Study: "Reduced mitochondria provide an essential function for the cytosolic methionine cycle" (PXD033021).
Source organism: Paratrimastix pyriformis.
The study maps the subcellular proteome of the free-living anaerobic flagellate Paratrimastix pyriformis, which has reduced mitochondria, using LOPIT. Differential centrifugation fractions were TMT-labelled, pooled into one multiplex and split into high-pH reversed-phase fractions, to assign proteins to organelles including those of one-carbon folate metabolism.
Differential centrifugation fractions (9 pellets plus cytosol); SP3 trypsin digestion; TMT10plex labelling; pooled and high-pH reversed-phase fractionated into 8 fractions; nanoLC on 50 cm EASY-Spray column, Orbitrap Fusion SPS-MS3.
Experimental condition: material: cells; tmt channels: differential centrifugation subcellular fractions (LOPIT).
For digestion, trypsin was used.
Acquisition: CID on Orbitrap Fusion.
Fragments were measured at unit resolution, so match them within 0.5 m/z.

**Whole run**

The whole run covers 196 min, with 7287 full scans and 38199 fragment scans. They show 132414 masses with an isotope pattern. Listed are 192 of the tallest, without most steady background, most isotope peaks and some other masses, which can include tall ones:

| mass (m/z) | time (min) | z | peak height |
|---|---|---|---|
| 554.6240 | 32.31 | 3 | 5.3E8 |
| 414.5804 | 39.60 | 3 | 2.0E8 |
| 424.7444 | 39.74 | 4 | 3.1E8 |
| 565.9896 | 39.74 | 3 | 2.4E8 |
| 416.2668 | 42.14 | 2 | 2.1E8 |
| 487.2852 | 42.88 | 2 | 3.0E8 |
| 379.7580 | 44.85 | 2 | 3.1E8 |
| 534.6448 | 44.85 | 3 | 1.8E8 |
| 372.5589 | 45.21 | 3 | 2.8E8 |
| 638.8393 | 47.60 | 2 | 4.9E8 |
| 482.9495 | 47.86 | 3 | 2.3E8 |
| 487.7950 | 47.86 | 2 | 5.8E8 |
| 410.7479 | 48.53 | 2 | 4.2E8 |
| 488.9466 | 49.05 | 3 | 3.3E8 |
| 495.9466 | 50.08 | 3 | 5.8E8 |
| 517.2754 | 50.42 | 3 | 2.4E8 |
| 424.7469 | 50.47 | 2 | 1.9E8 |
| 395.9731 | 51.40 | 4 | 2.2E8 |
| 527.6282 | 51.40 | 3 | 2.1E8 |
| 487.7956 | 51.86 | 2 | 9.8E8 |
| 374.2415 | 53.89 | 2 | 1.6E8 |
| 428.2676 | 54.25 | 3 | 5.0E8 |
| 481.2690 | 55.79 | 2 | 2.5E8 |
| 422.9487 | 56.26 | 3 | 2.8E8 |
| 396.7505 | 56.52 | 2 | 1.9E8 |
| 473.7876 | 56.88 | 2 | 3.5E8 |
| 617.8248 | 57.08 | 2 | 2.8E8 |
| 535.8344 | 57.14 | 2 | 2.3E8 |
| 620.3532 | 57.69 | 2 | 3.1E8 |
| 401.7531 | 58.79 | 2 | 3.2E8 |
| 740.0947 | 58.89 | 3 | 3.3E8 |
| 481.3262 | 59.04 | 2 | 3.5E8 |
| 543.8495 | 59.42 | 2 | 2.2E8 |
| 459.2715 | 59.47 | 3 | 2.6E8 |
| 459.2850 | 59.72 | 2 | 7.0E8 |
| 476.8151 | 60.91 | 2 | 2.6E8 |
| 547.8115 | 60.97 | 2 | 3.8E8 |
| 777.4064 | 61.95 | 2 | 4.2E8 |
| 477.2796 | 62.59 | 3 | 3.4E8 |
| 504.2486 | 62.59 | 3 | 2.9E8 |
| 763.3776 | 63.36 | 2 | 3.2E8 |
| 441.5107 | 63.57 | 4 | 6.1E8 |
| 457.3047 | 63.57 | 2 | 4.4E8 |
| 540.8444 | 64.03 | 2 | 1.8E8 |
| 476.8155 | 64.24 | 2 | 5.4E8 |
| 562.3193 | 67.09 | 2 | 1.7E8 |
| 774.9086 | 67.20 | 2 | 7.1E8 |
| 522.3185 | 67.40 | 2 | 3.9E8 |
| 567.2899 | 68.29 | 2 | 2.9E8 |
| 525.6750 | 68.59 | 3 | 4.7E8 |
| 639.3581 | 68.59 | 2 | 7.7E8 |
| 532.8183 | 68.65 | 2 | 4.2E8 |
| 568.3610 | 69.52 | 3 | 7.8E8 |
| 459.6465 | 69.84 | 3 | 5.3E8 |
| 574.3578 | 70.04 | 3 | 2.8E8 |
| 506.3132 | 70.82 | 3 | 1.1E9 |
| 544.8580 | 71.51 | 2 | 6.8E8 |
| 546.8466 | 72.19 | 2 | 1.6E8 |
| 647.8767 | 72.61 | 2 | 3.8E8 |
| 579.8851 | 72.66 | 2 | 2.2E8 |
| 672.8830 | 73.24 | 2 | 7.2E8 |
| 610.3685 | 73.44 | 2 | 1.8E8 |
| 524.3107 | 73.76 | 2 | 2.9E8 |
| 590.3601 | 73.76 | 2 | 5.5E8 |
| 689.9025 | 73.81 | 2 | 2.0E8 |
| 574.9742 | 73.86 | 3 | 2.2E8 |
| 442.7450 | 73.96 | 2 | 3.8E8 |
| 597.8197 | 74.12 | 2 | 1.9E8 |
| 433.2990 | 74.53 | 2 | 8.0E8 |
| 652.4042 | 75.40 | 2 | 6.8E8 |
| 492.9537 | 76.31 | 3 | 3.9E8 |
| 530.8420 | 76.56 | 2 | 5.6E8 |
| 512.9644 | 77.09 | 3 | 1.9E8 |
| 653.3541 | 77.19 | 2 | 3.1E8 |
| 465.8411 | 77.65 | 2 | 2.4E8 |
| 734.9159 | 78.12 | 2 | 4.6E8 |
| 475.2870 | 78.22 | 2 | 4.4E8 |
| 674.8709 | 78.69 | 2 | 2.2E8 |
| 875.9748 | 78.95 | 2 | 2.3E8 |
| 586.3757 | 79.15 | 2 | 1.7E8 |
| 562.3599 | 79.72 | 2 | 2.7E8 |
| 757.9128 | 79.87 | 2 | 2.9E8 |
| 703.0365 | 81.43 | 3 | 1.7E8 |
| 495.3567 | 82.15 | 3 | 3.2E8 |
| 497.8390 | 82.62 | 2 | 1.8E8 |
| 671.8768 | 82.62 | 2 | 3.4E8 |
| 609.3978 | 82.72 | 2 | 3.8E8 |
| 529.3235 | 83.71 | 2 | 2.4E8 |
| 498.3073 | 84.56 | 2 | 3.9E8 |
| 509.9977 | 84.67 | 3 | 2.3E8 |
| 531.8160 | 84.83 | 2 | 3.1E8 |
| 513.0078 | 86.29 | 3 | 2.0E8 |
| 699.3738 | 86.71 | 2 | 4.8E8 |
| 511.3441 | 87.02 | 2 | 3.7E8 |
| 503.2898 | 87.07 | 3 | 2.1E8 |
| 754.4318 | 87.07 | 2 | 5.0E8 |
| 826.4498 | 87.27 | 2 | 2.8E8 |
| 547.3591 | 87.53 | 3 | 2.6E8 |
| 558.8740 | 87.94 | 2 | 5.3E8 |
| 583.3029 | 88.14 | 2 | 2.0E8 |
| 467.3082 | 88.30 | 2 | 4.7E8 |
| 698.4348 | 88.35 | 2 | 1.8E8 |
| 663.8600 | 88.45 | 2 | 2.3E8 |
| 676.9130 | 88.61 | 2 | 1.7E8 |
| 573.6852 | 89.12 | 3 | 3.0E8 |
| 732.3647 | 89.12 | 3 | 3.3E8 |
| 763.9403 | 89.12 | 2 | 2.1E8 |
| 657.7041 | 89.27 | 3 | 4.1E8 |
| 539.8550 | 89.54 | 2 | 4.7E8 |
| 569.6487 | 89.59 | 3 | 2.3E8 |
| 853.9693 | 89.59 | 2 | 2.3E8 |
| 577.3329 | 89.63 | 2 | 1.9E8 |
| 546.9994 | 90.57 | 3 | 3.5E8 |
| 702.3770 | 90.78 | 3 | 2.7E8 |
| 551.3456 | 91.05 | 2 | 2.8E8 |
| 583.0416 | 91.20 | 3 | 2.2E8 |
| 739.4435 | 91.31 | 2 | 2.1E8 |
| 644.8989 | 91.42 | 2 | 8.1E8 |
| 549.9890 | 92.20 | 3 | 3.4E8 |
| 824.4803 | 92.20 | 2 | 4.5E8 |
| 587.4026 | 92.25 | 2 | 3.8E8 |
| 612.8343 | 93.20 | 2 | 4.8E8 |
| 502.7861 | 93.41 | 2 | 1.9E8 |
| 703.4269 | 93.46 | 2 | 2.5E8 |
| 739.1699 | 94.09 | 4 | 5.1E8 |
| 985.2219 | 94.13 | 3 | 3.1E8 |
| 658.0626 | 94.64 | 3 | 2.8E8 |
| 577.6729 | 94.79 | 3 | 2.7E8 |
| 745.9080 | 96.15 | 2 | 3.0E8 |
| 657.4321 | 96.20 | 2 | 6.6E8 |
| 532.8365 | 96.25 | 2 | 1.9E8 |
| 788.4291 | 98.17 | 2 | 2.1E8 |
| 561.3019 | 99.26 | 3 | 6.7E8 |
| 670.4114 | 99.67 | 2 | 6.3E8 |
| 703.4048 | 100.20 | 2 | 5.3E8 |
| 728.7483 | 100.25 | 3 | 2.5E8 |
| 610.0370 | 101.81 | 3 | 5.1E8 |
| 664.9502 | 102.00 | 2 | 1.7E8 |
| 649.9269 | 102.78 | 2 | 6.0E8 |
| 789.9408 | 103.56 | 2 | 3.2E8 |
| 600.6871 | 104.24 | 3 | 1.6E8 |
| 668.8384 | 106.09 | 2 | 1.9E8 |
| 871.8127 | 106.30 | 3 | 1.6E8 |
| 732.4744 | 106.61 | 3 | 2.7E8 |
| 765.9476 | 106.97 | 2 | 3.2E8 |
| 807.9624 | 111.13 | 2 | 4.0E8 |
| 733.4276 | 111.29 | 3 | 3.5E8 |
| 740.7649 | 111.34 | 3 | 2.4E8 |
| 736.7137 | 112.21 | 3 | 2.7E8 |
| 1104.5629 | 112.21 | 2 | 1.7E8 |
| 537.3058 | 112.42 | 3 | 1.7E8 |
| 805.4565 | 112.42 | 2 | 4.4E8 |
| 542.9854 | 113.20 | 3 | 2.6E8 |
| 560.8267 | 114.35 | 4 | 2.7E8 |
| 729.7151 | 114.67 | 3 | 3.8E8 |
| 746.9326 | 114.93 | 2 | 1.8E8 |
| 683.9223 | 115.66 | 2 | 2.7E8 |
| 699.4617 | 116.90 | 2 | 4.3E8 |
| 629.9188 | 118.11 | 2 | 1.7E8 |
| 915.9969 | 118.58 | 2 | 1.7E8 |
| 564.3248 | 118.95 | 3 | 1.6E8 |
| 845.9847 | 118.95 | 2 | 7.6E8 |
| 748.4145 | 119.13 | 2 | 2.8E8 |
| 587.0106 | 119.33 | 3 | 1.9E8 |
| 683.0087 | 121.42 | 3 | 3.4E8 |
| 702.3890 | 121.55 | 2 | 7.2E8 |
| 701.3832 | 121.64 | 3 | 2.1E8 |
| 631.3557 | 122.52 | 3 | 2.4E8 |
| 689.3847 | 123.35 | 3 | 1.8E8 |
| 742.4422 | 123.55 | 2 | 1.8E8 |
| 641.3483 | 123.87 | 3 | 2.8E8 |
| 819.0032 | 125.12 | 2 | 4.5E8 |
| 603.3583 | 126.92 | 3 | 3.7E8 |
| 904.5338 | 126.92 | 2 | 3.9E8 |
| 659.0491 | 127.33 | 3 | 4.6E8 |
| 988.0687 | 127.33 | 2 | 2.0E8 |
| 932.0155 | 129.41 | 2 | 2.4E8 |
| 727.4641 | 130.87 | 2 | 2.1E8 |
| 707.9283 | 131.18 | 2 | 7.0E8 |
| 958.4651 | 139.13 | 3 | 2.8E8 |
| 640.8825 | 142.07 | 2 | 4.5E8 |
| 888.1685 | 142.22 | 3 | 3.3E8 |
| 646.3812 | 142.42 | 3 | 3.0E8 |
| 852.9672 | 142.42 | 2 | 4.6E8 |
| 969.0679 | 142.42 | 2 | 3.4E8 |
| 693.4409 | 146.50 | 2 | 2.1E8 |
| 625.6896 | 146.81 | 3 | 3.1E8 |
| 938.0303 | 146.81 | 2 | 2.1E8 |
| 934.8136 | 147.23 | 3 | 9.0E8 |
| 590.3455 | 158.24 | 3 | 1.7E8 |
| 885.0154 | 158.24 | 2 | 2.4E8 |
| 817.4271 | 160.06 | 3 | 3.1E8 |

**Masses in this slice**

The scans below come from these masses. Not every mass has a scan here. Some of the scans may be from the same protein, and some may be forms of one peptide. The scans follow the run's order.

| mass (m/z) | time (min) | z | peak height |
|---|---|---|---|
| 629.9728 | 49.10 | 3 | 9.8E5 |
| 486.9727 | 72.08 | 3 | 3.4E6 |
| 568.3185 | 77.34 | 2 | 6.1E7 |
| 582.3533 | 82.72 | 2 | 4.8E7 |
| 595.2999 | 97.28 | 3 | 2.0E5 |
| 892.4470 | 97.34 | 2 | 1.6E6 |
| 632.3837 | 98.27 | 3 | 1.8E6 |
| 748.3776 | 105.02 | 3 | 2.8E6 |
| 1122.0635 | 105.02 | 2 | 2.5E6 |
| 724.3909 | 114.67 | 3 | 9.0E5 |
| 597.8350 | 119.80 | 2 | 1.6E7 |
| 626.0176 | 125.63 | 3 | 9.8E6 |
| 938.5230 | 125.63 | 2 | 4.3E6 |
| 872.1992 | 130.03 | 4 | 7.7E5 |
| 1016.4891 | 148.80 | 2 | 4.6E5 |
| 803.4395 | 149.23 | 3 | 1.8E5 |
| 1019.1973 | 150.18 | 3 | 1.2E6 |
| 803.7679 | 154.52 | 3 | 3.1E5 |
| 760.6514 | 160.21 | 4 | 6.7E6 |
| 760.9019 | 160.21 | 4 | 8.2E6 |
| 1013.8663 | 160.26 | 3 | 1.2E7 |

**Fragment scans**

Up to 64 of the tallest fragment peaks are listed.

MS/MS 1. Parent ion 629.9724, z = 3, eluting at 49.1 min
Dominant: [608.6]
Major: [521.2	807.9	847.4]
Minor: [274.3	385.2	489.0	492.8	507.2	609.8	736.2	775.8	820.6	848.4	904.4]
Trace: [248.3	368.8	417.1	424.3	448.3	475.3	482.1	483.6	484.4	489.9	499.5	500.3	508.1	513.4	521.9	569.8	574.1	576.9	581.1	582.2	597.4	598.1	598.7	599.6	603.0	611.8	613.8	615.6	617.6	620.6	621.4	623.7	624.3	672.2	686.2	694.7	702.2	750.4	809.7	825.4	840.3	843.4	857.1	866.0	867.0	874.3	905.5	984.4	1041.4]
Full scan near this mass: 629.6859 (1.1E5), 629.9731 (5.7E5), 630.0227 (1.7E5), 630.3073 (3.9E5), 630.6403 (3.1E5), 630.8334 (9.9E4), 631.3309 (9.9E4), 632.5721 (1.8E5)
Rank 1: (tmt)-AM(ox)C(cam)QPAHPSYPEVR 99%
From: 4-alpha-glucanotransferase (PAPYR_1866, A0ABQ8UTR8)
Fragment assignments:
m/z 274.3: y(2)
m/z 500.3: y(4)
m/z 750.4: y(6)
m/z 847.4: y(7)
m/z 424.3: y(7)^2
m/z 984.4: y(8)
m/z 492.8: y(8)^2
m/z 576.9: y(10)^2
m/z 904.4: b(6)
m/z 1041.4: b(7)
m/z 521.2: b(7)^2
m/z 569.8: b(8)^2
m/z 807.9: b(12)^2
m/z 848.4: y(7) M+1
m/z 905.5: b(6) M+1

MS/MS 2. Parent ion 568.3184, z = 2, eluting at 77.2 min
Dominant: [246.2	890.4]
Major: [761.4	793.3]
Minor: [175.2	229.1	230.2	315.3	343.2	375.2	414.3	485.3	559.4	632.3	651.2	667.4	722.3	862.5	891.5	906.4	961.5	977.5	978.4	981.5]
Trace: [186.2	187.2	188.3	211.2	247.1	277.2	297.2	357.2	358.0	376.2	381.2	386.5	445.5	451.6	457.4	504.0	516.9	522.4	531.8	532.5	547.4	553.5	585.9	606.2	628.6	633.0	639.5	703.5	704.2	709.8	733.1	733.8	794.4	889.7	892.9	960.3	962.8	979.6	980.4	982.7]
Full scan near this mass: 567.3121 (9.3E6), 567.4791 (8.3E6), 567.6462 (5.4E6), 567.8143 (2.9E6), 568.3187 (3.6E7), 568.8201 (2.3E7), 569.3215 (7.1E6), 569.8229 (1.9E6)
Rank 1: (tmt)-IAAFEEAR 99%
From: 4-alpha-glucanotransferase (PAPYR_1866, A0ABQ8UTR8)
Fragment assignments:
m/z 175.2: y(1)
m/z 246.2: y(2)
m/z 375.2: y(3)
m/z 651.2: y(5)
m/z 722.3: y(6)
m/z 793.3: y(7)
m/z 343.2: b(1)
m/z 414.3: b(2)
m/z 485.3: b(3)
m/z 632.3: b(4)
m/z 761.4: b(5)
m/z 890.4: b(6)
m/z 961.5: b(7)
m/z 229.1: y(2)-NH3
m/z 357.2: y(3)-H2O
m/z 315.3: a(1)
m/z 862.5: a(6)
m/z 559.4: prec-H2O^2
m/z 376.2: y(3) M+1
m/z 794.4: y(7) M+1
m/z 891.5: b(6) M+1

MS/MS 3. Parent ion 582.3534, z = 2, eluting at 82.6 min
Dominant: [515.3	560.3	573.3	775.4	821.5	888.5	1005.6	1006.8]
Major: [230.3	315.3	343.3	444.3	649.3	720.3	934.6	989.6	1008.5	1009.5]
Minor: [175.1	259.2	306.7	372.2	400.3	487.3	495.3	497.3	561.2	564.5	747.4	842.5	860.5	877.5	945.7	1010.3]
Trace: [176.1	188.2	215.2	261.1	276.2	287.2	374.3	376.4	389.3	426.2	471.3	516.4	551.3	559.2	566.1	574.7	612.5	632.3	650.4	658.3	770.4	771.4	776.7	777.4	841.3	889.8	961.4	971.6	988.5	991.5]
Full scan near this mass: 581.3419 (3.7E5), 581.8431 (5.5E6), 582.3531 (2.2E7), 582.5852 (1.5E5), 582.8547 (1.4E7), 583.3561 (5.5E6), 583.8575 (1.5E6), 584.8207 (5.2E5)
Rank 1: (tmt)-LTAPYITR 99%
From: 4-alpha-glucanotransferase (PAPYR_1866, A0ABQ8UTR8)
Fragment assignments:
m/z 175.1: y(1)
m/z 276.2: y(2)
m/z 389.3: y(3)
m/z 649.3: y(5)
m/z 720.3: y(6)
m/z 821.5: y(7)
m/z 343.3: b(1)
m/z 444.3: b(2)
m/z 515.3: b(3)
m/z 612.5: b(4)
m/z 775.4: b(5)
m/z 888.5: b(6)
m/z 989.6: b(7)
m/z 259.2: y(2)-NH3
m/z 372.2: y(3)-NH3
m/z 632.3: y(5)-NH3
m/z 426.2: b(2)-H2O
m/z 497.3: b(3)-H2O
m/z 971.6: b(7)-H2O
m/z 315.3: a(1)
m/z 487.3: a(3)
m/z 747.4: a(5)
m/z 860.5: a(6)
m/z 573.3: prec-H2O^2
m/z 516.4: b(3) M+1
m/z 650.4: y(5) M+1

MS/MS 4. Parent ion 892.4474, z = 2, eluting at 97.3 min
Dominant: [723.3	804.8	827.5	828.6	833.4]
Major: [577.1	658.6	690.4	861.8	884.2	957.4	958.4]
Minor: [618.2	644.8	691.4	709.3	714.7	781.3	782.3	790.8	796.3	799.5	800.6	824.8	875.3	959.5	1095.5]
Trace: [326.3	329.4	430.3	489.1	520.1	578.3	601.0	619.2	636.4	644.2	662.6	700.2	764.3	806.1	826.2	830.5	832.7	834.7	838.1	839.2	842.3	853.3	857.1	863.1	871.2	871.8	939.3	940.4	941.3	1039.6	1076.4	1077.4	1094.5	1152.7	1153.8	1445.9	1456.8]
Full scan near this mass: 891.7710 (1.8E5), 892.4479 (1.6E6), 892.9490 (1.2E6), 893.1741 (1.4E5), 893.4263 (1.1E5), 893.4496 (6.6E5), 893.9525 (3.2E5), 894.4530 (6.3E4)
Rank 1: (tmt)-VTFIHPNNYEYGT 99%
From: 4-alpha-glucanotransferase (PAPYR_1866, A0ABQ8UTR8)
Fragment assignments:
m/z 957.4: y(8)
m/z 1094.5: y(9)
m/z 329.4: b(1)
m/z 430.3: b(2)
m/z 577.1: b(3)
m/z 690.4: b(4)
m/z 827.5: b(5)
m/z 1152.7: b(8)
m/z 658.6: b(9)^2
m/z 723.3: b(10)^2
m/z 804.8: b(11)^2
m/z 833.4: b(12)^2
m/z 842.3: y(7)-H2O
m/z 939.3: y(8)-H2O
m/z 940.4: y(8)-NH3
m/z 1076.4: y(9)-H2O
m/z 1077.4: y(9)-NH3
m/z 662.6: a(4)
m/z 799.5: a(5)
m/z 578.3: b(3) M+1
m/z 691.4: b(4) M+1

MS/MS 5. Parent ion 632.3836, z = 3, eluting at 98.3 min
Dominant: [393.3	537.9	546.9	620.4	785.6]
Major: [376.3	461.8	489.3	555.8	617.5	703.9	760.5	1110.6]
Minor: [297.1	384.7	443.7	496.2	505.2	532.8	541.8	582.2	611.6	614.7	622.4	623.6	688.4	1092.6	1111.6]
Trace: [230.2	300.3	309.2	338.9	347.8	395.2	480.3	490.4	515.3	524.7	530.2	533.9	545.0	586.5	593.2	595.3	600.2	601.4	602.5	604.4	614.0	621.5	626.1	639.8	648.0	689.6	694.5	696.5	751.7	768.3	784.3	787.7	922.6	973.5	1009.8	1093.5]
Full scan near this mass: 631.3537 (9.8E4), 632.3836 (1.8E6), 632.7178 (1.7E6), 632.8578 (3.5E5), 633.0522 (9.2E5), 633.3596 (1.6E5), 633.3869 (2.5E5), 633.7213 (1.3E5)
Rank 1: (tmt)-LHITLDSTPAQLK(tmt) 99%
From: 4-alpha-glucanotransferase (PAPYR_1866, A0ABQ8UTR8)
Fragment assignments:
m/z 376.3: y(1)
m/z 489.3: y(2)
m/z 617.5: y(3)
m/z 688.4: y(4)
m/z 785.6: y(5)
m/z 393.3: y(5)^2
m/z 973.5: y(7)
m/z 545.0: y(8)^2
m/z 480.3: b(2)
m/z 297.1: b(3)^2
m/z 694.5: b(4)
m/z 922.6: b(6)
m/z 461.8: b(6)^2
m/z 1009.8: b(7)
m/z 505.2: b(7)^2
m/z 1110.6: b(8)
m/z 555.8: b(8)^2
m/z 604.4: b(9)^2
m/z 639.8: b(10)^2
m/z 703.9: b(11)^2
m/z 760.5: b(12)^2
m/z 1092.6: b(8)-H2O
m/z 546.9: b(8)-H2O^2
m/z 490.4: y(2) M+1
m/z 1093.5: b(8)-H2O M+1
m/z 1111.6: b(8) M+1

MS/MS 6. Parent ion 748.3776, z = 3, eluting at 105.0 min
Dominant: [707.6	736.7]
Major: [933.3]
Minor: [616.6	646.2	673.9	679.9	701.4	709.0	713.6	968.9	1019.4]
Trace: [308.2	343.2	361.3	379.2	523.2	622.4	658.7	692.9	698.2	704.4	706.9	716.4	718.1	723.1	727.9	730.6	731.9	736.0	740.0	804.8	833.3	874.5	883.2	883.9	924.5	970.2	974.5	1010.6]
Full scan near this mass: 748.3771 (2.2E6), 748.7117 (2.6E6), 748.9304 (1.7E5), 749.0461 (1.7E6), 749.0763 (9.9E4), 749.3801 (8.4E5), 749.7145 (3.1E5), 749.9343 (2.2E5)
Rank 1: (tmt)-VTFIHPNNYEYGTVATTS 99%
From: 4-alpha-glucanotransferase (PAPYR_1866, A0ABQ8UTR8)
Fragment assignments:
m/z 924.5: b(6)
m/z 723.1: b(10)^2
m/z 933.3: b(14)^2
m/z 968.9: b(15)^2
m/z 1019.4: b(16)^2
m/z 874.5: b(13)-H2O^2

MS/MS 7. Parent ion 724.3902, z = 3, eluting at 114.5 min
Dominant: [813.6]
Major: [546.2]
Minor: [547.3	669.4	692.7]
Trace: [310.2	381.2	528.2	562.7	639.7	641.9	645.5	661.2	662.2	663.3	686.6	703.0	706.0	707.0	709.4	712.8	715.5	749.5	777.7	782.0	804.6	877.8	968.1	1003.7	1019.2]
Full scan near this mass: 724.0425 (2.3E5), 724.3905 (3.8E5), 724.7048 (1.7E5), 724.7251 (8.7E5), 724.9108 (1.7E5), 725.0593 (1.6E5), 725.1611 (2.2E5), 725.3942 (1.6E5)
Rank 1: (tmt)-K(tmt)YFNIGTQSGAPPDAF 99%
From: 4-alpha-glucanotransferase (PAPYR_1866, A0ABQ8UTR8)
Fragment assignments:
m/z 546.2: y(5)
m/z 706.0: b(8)^2
m/z 813.6: b(11)^2
m/z 968.1: b(14)^2
m/z 669.4: b(15)^3
m/z 547.3: y(5) M+1

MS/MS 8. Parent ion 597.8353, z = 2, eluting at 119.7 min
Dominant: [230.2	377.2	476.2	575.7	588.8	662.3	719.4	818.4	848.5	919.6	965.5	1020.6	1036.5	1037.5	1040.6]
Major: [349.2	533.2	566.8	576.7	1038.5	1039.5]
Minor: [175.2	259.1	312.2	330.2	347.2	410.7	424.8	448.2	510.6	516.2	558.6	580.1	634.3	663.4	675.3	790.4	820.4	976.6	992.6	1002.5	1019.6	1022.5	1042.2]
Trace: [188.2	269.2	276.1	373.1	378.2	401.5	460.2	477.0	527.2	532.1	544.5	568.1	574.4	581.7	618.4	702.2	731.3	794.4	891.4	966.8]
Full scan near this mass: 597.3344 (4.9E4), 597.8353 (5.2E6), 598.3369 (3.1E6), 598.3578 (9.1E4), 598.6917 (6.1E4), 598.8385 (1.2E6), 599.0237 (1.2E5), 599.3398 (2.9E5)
Rank 1: (tmt)-FVWWATR 99%
From: 4-alpha-glucanotransferase (PAPYR_1866, A0ABQ8UTR8)
Fragment assignments:
m/z 175.2: y(1)
m/z 276.1: y(2)
m/z 347.2: y(3)
m/z 533.2: y(4)
m/z 719.4: y(5)
m/z 818.4: y(6)
m/z 377.2: b(1)
m/z 476.2: b(2)
m/z 662.3: b(3)
m/z 848.5: b(4)
m/z 919.6: b(5)
m/z 1020.6: b(6)
m/z 259.1: y(2)-NH3
m/z 330.2: y(3)-NH3
m/z 516.2: y(4)-NH3
m/z 702.2: y(5)-NH3
m/z 1002.5: b(6)-H2O
m/z 349.2: a(1)
m/z 448.2: a(2)
m/z 634.3: a(3)
m/z 820.4: a(4)
m/z 992.6: a(6)
m/z 588.8: prec-H2O^2
m/z 378.2: b(1) M+1
m/z 477.0: b(2) M+1
m/z 663.4: b(3) M+1

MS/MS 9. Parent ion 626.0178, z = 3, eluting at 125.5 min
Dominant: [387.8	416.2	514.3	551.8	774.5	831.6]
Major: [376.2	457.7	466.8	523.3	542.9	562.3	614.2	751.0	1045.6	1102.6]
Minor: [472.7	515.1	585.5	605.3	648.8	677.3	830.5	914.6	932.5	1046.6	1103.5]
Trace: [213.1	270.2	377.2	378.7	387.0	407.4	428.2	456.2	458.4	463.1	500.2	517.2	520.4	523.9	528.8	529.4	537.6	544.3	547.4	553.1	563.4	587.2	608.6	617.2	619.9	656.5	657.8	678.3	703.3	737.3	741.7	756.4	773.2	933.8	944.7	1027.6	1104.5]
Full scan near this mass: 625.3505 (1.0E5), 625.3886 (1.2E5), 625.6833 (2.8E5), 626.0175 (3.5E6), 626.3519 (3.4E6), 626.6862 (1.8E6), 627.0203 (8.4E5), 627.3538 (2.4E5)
Rank 1: (tmt)-SLSWQTLGPDWK(tmt) 99%
From: 4-alpha-glucanotransferase (PAPYR_1866, A0ABQ8UTR8)
Fragment assignments:
m/z 376.2: y(1)
m/z 562.3: y(2)
m/z 677.3: y(3)
m/z 774.5: y(4)
m/z 387.8: y(4)^2
m/z 944.7: y(6)
m/z 472.7: y(6)^2
m/z 517.2: b(3)
m/z 703.3: b(4)
m/z 932.5: b(6)
m/z 466.8: b(6)^2
m/z 1102.6: b(8)
m/z 551.8: b(8)^2
m/z 751.0: b(11)^2
m/z 544.3: y(2)-H2O
m/z 756.4: y(4)-H2O
m/z 914.6: b(6)-H2O
m/z 457.7: b(6)-H2O^2
m/z 542.9: b(8)-H2O^2
m/z 648.8: b(10)-H2O^2
m/z 416.2: y(5)^2 or b(5)^2
m/z 514.3: b(7)-H2O^2 or y(7)-H2O^2
m/z 523.3: y(7)^2 or b(7)^2
m/z 831.6: y(5) or b(5)
m/z 1045.6: y(7) or b(7)
m/z 377.2: y(1) M+1
m/z 563.4: y(2) M+1
m/z 678.3: y(3) M+1
m/z 1103.5: b(8) M+1

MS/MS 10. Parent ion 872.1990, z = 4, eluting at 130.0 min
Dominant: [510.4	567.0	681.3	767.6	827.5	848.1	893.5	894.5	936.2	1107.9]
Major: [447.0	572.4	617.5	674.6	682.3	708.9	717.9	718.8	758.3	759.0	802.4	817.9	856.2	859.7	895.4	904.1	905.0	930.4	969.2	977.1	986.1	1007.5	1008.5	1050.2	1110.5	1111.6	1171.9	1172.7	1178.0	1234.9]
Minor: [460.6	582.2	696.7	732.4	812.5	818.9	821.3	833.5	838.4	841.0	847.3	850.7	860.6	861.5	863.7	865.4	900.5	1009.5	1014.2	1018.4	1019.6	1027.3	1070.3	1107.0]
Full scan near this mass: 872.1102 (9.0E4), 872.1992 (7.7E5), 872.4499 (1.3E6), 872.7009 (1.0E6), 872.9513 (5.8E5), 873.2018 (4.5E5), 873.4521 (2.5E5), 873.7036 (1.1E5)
Rank 1: (tmt)-K(tmt)FWVLTNSVC(cam)LYQDEHNPDVFYPR 99%
From: 4-alpha-glucanotransferase (PAPYR_1866, A0ABQ8UTR8)
Fragment assignments:
m/z 582.2: y(4)
m/z 681.3: y(5)
m/z 893.5: y(7)
m/z 1007.5: y(8)
m/z 759.0: y(12)^2
m/z 1070.3: y(17)^2
m/z 1178.0: y(19)^2
m/z 856.2: y(21)^3
m/z 510.4: b(4)^2
m/z 567.0: b(5)^2
m/z 617.5: b(6)^2
m/z 674.6: b(7)^2
m/z 717.9: b(8)^2
m/z 767.6: b(9)^2
m/z 904.1: b(11)^2
m/z 1107.0: b(14)^2
m/z 1171.9: b(15)^2
m/z 865.4: b(17)^3
m/z 936.2: b(19)^3
m/z 682.3: y(5) M+1
m/z 894.5: y(7) M+1

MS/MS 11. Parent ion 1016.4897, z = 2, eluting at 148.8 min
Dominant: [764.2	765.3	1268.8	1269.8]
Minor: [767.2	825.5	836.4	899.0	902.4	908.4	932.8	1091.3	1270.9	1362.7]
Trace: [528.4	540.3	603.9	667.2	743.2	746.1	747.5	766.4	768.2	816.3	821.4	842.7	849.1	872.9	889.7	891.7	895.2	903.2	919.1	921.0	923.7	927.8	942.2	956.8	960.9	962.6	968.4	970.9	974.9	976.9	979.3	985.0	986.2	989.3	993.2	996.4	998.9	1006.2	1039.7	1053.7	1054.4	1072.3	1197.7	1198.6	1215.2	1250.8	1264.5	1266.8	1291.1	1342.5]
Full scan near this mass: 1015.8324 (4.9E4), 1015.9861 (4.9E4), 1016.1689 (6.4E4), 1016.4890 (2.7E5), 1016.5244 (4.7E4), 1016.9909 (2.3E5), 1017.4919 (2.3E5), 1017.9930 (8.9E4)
Rank 1: (tmt)-YFNIGTQSGAPPDAFSM 40%
From: 4-alpha-glucanotransferase (PAPYR_1866, A0ABQ8UTR8), if the peptide is right
Fragment assignments:
m/z 667.2: y(6)
m/z 764.2: y(7)
m/z 540.3: b(2)
m/z 1053.7: b(7)
m/z 1197.7: b(9)
m/z 1268.8: b(10)
m/z 908.4: b(6)-NH3
m/z 765.3: y(7) M+1
m/z 1198.6: b(9) M+1

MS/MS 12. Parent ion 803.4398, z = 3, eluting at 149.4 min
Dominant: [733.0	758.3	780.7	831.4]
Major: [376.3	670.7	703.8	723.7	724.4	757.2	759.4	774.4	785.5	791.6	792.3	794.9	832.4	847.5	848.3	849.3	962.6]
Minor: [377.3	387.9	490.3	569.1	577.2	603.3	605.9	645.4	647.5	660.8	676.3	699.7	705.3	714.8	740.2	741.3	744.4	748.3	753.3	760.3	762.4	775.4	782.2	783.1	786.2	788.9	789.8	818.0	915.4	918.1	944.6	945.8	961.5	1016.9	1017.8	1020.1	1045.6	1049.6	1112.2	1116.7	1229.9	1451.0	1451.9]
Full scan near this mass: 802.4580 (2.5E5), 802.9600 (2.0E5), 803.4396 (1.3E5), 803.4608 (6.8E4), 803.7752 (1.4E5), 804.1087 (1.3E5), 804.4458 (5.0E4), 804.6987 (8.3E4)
Against scan 9, the neutral mass is about 532.27 Da heavier. Recurring here: scan 9's y(1), y(4) and y(4)^2. Moved by the same mass, divided by the ion's charge: scan 9's b(3) to 1049.6 (b(8) here), b(6)^2 to 733.0 (b(11)^2 here), b(8)^2 to 818.0 (b(13)^2 here).
Rank 1: (tmt)-FGITNSLSWQTLGPDWK(tmt) 99%
From: 4-alpha-glucanotransferase (PAPYR_1866, A0ABQ8UTR8)
Fragment assignments:
m/z 376.3: y(1)
m/z 774.4: y(4)
m/z 387.9: y(4)^2
m/z 831.4: y(5)
m/z 1045.6: y(7)
m/z 780.7: y(11)^2
m/z 762.4: b(5)
m/z 962.6: b(7)
m/z 1049.6: b(8)
m/z 733.0: b(11)^2
m/z 789.8: b(12)^2
m/z 818.0: b(13)^2
m/z 744.4: b(5)-H2O
m/z 723.7: y(10)^2 or b(11)-H2O^2
m/z 1016.9: b(16)^2 or y(16)^2
m/z 775.4: y(4) M+1
m/z 832.4: y(5) M+1

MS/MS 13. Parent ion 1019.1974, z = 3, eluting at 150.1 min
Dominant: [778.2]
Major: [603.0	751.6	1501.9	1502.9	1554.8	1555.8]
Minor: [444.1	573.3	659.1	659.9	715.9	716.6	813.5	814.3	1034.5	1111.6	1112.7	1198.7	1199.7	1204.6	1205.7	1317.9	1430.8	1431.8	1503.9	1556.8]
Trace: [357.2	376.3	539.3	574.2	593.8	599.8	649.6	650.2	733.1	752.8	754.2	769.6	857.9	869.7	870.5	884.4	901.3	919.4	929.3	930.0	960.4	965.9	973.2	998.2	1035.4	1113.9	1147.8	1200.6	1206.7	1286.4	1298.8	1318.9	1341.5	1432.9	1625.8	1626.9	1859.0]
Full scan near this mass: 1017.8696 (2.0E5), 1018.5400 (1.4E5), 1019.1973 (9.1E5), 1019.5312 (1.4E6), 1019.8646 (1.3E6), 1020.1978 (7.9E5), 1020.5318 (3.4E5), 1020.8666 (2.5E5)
Rank 1: (tmt)-MLVC(cam)GEDLGLLAPC(cam)VSPIM(ox)SQYK(tmt) 99%
From: 4-alpha-glucanotransferase (PAPYR_1866, A0ABQ8UTR8)
Fragment assignments:
m/z 376.3: y(1)
m/z 539.3: y(2)
m/z 1111.6: y(7)
m/z 1198.7: y(8)
m/z 599.8: y(8)^2
m/z 1554.8: y(11)
m/z 778.2: y(11)^2
m/z 1625.8: y(12)
m/z 813.5: y(12)^2
m/z 573.3: b(3)
m/z 919.4: b(6)
m/z 1034.5: b(7)
m/z 1147.8: b(8)
m/z 1204.6: b(9)
m/z 603.0: b(9)^2
m/z 1317.9: b(10)
m/z 1430.8: b(11)
m/z 715.9: b(11)^2
m/z 1501.9: b(12)
m/z 751.6: b(12)^2
m/z 973.2: b(16)^2
m/z 884.4: y(5)-NH3
m/z 1035.4: b(7) M+1
m/z 1112.7: y(7) M+1
m/z 1199.7: y(8) M+1
m/z 1205.7: b(9) M+1
m/z 1318.9: b(10) M+1
m/z 1431.8: b(11) M+1
m/z 1502.9: b(12) M+1
m/z 1555.8: y(11) M+1

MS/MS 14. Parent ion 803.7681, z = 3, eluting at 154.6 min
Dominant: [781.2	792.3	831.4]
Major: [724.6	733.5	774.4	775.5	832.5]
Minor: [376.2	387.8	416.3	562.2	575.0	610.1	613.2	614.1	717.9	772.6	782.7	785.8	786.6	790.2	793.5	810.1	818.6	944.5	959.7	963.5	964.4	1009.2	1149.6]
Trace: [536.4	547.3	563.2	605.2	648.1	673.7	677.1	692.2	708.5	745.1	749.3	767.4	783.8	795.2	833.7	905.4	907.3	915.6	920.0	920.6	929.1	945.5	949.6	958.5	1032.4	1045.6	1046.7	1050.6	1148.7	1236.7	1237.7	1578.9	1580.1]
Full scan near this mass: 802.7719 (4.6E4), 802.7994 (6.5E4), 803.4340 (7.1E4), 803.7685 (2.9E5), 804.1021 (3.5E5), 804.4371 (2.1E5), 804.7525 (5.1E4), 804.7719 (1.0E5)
Compared with scan 12, this peptide measures about 0.98 Da heavier. Recurring here: that scan's b(11)^2, b(12)^2, y(1), y(4), y(4)^2, y(5) and y(7).
Rank 1: (tmt)-FGITN(deam)SLSWQTLGPDWK(tmt) 95%
From: 4-alpha-glucanotransferase (PAPYR_1866, A0ABQ8UTR8)
Fragment assignments:
m/z 376.2: y(1)
m/z 562.2: y(2)
m/z 774.4: y(4)
m/z 387.8: y(4)^2
m/z 831.4: y(5)
m/z 944.5: y(6)
m/z 1045.6: y(7)
m/z 547.3: b(3)
m/z 963.5: b(7)
m/z 1050.6: b(8)
m/z 1236.7: b(9)
m/z 733.5: b(11)^2
m/z 1578.9: b(12)
m/z 790.2: b(12)^2
m/z 818.6: b(13)^2
m/z 781.2: b(12)-H2O^2
m/z 915.6: b(15)-H2O^2
m/z 775.5: y(4) M+1
m/z 832.5: y(5) M+1
m/z 1237.7: b(9) M+1
m/z 1580.1: b(12) M+1

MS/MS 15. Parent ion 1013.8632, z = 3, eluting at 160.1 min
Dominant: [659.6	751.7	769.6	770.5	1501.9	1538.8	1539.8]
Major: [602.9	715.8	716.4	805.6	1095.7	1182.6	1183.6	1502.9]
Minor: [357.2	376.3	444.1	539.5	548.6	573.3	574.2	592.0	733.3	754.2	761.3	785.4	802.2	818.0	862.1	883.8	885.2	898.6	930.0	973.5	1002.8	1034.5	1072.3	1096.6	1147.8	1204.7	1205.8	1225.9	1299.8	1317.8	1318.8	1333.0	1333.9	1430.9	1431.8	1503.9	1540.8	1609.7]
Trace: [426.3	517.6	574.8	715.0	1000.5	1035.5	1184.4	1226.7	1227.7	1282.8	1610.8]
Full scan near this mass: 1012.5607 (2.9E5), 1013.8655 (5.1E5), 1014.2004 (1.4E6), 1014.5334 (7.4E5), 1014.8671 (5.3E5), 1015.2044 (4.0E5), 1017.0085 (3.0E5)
Against scan 13, this peptide measures about 16.00 Da lighter. Recurring here: that scan's b(9)^2, b(10), b(11), b(11)^2, b(12), b(12)^2, y(1) and y(2). Moved by the same mass, divided by the ion's charge: scan 13's y(7) to 1095.7, y(8) to 1182.6, y(8)^2 to 592.0, y(11) to 1538.8, y(12) to 1609.7.
Rank 1: (tmt)-MLVC(cam)GEDLGLLAPC(cam)VSPIMSQYK(tmt) 99%
From: 4-alpha-glucanotransferase (PAPYR_1866, A0ABQ8UTR8)
Fragment assignments:
m/z 376.3: y(1)
m/z 539.5: y(2)
m/z 1095.7: y(7)
m/z 548.6: y(7)^2
m/z 1182.6: y(8)
m/z 592.0: y(8)^2
m/z 1538.8: y(11)
m/z 769.6: y(11)^2
m/z 1609.7: y(12)
m/z 805.6: y(12)^2
m/z 862.1: y(13)^2
m/z 573.3: b(3)
m/z 733.3: b(4)
m/z 1034.5: b(7)
m/z 1147.8: b(8)
m/z 1204.7: b(9)
m/z 602.9: b(9)^2
m/z 1317.8: b(10)
m/z 659.6: b(10)^2
m/z 1430.9: b(11)
m/z 715.8: b(11)^2
m/z 1501.9: b(12)
m/z 751.7: b(12)^2
m/z 1333.0: b(22)^2
m/z 1299.8: b(10)-H2O
m/z 1035.5: b(7) M+1
m/z 1096.6: y(7) M+1
m/z 1183.6: y(8) M+1
m/z 1205.8: b(9) M+1
m/z 1318.8: b(10) M+1
m/z 1431.8: b(11) M+1
m/z 1502.9: b(12) M+1
m/z 1539.8: y(11) M+1
m/z 1610.8: y(12) M+1

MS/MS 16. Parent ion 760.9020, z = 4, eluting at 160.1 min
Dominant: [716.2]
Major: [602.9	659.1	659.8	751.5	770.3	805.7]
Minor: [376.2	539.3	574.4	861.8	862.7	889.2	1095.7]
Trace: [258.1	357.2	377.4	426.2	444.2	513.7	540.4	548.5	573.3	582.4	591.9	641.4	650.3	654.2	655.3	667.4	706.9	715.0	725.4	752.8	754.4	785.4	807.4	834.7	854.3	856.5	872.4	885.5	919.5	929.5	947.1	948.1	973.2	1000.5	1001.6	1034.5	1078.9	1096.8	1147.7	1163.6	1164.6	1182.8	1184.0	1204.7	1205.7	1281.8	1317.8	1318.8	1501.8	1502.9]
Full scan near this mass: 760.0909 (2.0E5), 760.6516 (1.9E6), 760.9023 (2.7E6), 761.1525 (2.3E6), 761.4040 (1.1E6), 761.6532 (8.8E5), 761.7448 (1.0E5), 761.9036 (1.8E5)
Rank 1: (tmt)-MLVC(cam)GEDLGLLAPC(cam)VSPIMSQYK(tmt) selected as M+1 99%
From: 4-alpha-glucanotransferase (PAPYR_1866, A0ABQ8UTR8)
Fragment assignments:
m/z 376.2: y(1)
m/z 539.3: y(2)
m/z 667.4: y(3)
m/z 754.4: y(4)
m/z 885.5: y(5)
m/z 1095.7: y(7)
m/z 548.5: y(7)^2
m/z 1182.8: y(8)
m/z 591.9: y(8)^2
m/z 770.3: y(11)^2
m/z 805.7: y(12)^2
m/z 861.8: y(13)^2
m/z 947.1: y(15)^2
m/z 919.5: b(6)
m/z 1034.5: b(7)
m/z 1204.7: b(9)
m/z 602.9: b(9)^2
m/z 659.8: b(10)^2
m/z 716.2: b(11)^2
m/z 1501.8: b(12)
m/z 751.5: b(12)^2
m/z 929.5: b(15)^2
m/z 377.4: y(1) M+1
m/z 540.4: y(2) M+1
m/z 1096.8: y(7) M+1
m/z 1184.0: y(8) M+1
m/z 1205.7: b(9) M+1
m/z 1502.9: b(12) M+1

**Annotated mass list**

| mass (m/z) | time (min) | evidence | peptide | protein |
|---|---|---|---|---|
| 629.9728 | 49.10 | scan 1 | (tmt)-AM(ox)C(cam)QPAHPSYPEVR | 4-alpha-glucanotransferase (A0ABQ8UTR8) |
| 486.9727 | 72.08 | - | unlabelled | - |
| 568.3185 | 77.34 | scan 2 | (tmt)-IAAFEEAR | 4-alpha-glucanotransferase (A0ABQ8UTR8) |
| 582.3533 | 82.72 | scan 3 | (tmt)-LTAPYITR | 4-alpha-glucanotransferase (A0ABQ8UTR8) |
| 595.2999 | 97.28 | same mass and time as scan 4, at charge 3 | (tmt)-VTFIHPNNYEYGT | 4-alpha-glucanotransferase (A0ABQ8UTR8) |
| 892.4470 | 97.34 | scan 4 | (tmt)-VTFIHPNNYEYGT | 4-alpha-glucanotransferase (A0ABQ8UTR8) |
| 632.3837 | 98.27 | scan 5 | (tmt)-LHITLDSTPAQLK(tmt) | 4-alpha-glucanotransferase (A0ABQ8UTR8) |
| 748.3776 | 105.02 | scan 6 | (tmt)-VTFIHPNNYEYGTVATTS | 4-alpha-glucanotransferase (A0ABQ8UTR8) |
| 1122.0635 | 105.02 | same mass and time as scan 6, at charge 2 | (tmt)-VTFIHPNNYEYGTVATTS | 4-alpha-glucanotransferase (A0ABQ8UTR8) |
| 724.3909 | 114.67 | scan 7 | (tmt)-K(tmt)YFNIGTQSGAPPDAF | 4-alpha-glucanotransferase (A0ABQ8UTR8) |
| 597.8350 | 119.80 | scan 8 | (tmt)-FVWWATR | 4-alpha-glucanotransferase (A0ABQ8UTR8) |
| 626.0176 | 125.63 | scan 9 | (tmt)-SLSWQTLGPDWK(tmt) | 4-alpha-glucanotransferase (A0ABQ8UTR8) |
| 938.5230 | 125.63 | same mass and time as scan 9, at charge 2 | (tmt)-SLSWQTLGPDWK(tmt) | 4-alpha-glucanotransferase (A0ABQ8UTR8) |
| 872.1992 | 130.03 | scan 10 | (tmt)-K(tmt)FWVLTNSVC(cam)LYQDEHNPDVFYPR | 4-alpha-glucanotransferase (A0ABQ8UTR8) |
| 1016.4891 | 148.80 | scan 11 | (tmt)-YFNIGTQSGAPPDAFSM (only a guess) | 4-alpha-glucanotransferase (A0ABQ8UTR8), if the peptide is right |
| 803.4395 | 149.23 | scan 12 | (tmt)-FGITNSLSWQTLGPDWK(tmt) | 4-alpha-glucanotransferase (A0ABQ8UTR8) |
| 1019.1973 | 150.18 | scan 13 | (tmt)-MLVC(cam)GEDLGLLAPC(cam)VSPIM(ox)SQYK(tmt) | 4-alpha-glucanotransferase (A0ABQ8UTR8) |
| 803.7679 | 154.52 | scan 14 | (tmt)-FGITN(deam)SLSWQTLGPDWK(tmt) | 4-alpha-glucanotransferase (A0ABQ8UTR8) |
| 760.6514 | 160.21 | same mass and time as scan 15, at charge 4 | (tmt)-MLVC(cam)GEDLGLLAPC(cam)VSPIMSQYK(tmt) | 4-alpha-glucanotransferase (A0ABQ8UTR8) |
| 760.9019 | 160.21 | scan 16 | (tmt)-MLVC(cam)GEDLGLLAPC(cam)VSPIMSQYK(tmt) selected as M+1 | 4-alpha-glucanotransferase (A0ABQ8UTR8) |
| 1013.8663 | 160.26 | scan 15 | (tmt)-MLVC(cam)GEDLGLLAPC(cam)VSPIMSQYK(tmt) | 4-alpha-glucanotransferase (A0ABQ8UTR8) |

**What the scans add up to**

- Scans 1, 2, 3, 4, 5, 6, 7, 8, 9, 10, 12, 13, 14, 15 and 16: 12 peptides of 4-alpha-glucanotransferase (PAPYR_1866, A0ABQ8UTR8). These scans cover residues 512-525, 572-587, 609-615, 675-682, 722-742, 750-790, 826-848 and 863-880 of its 1027 residues. Scan 11 may belong here too.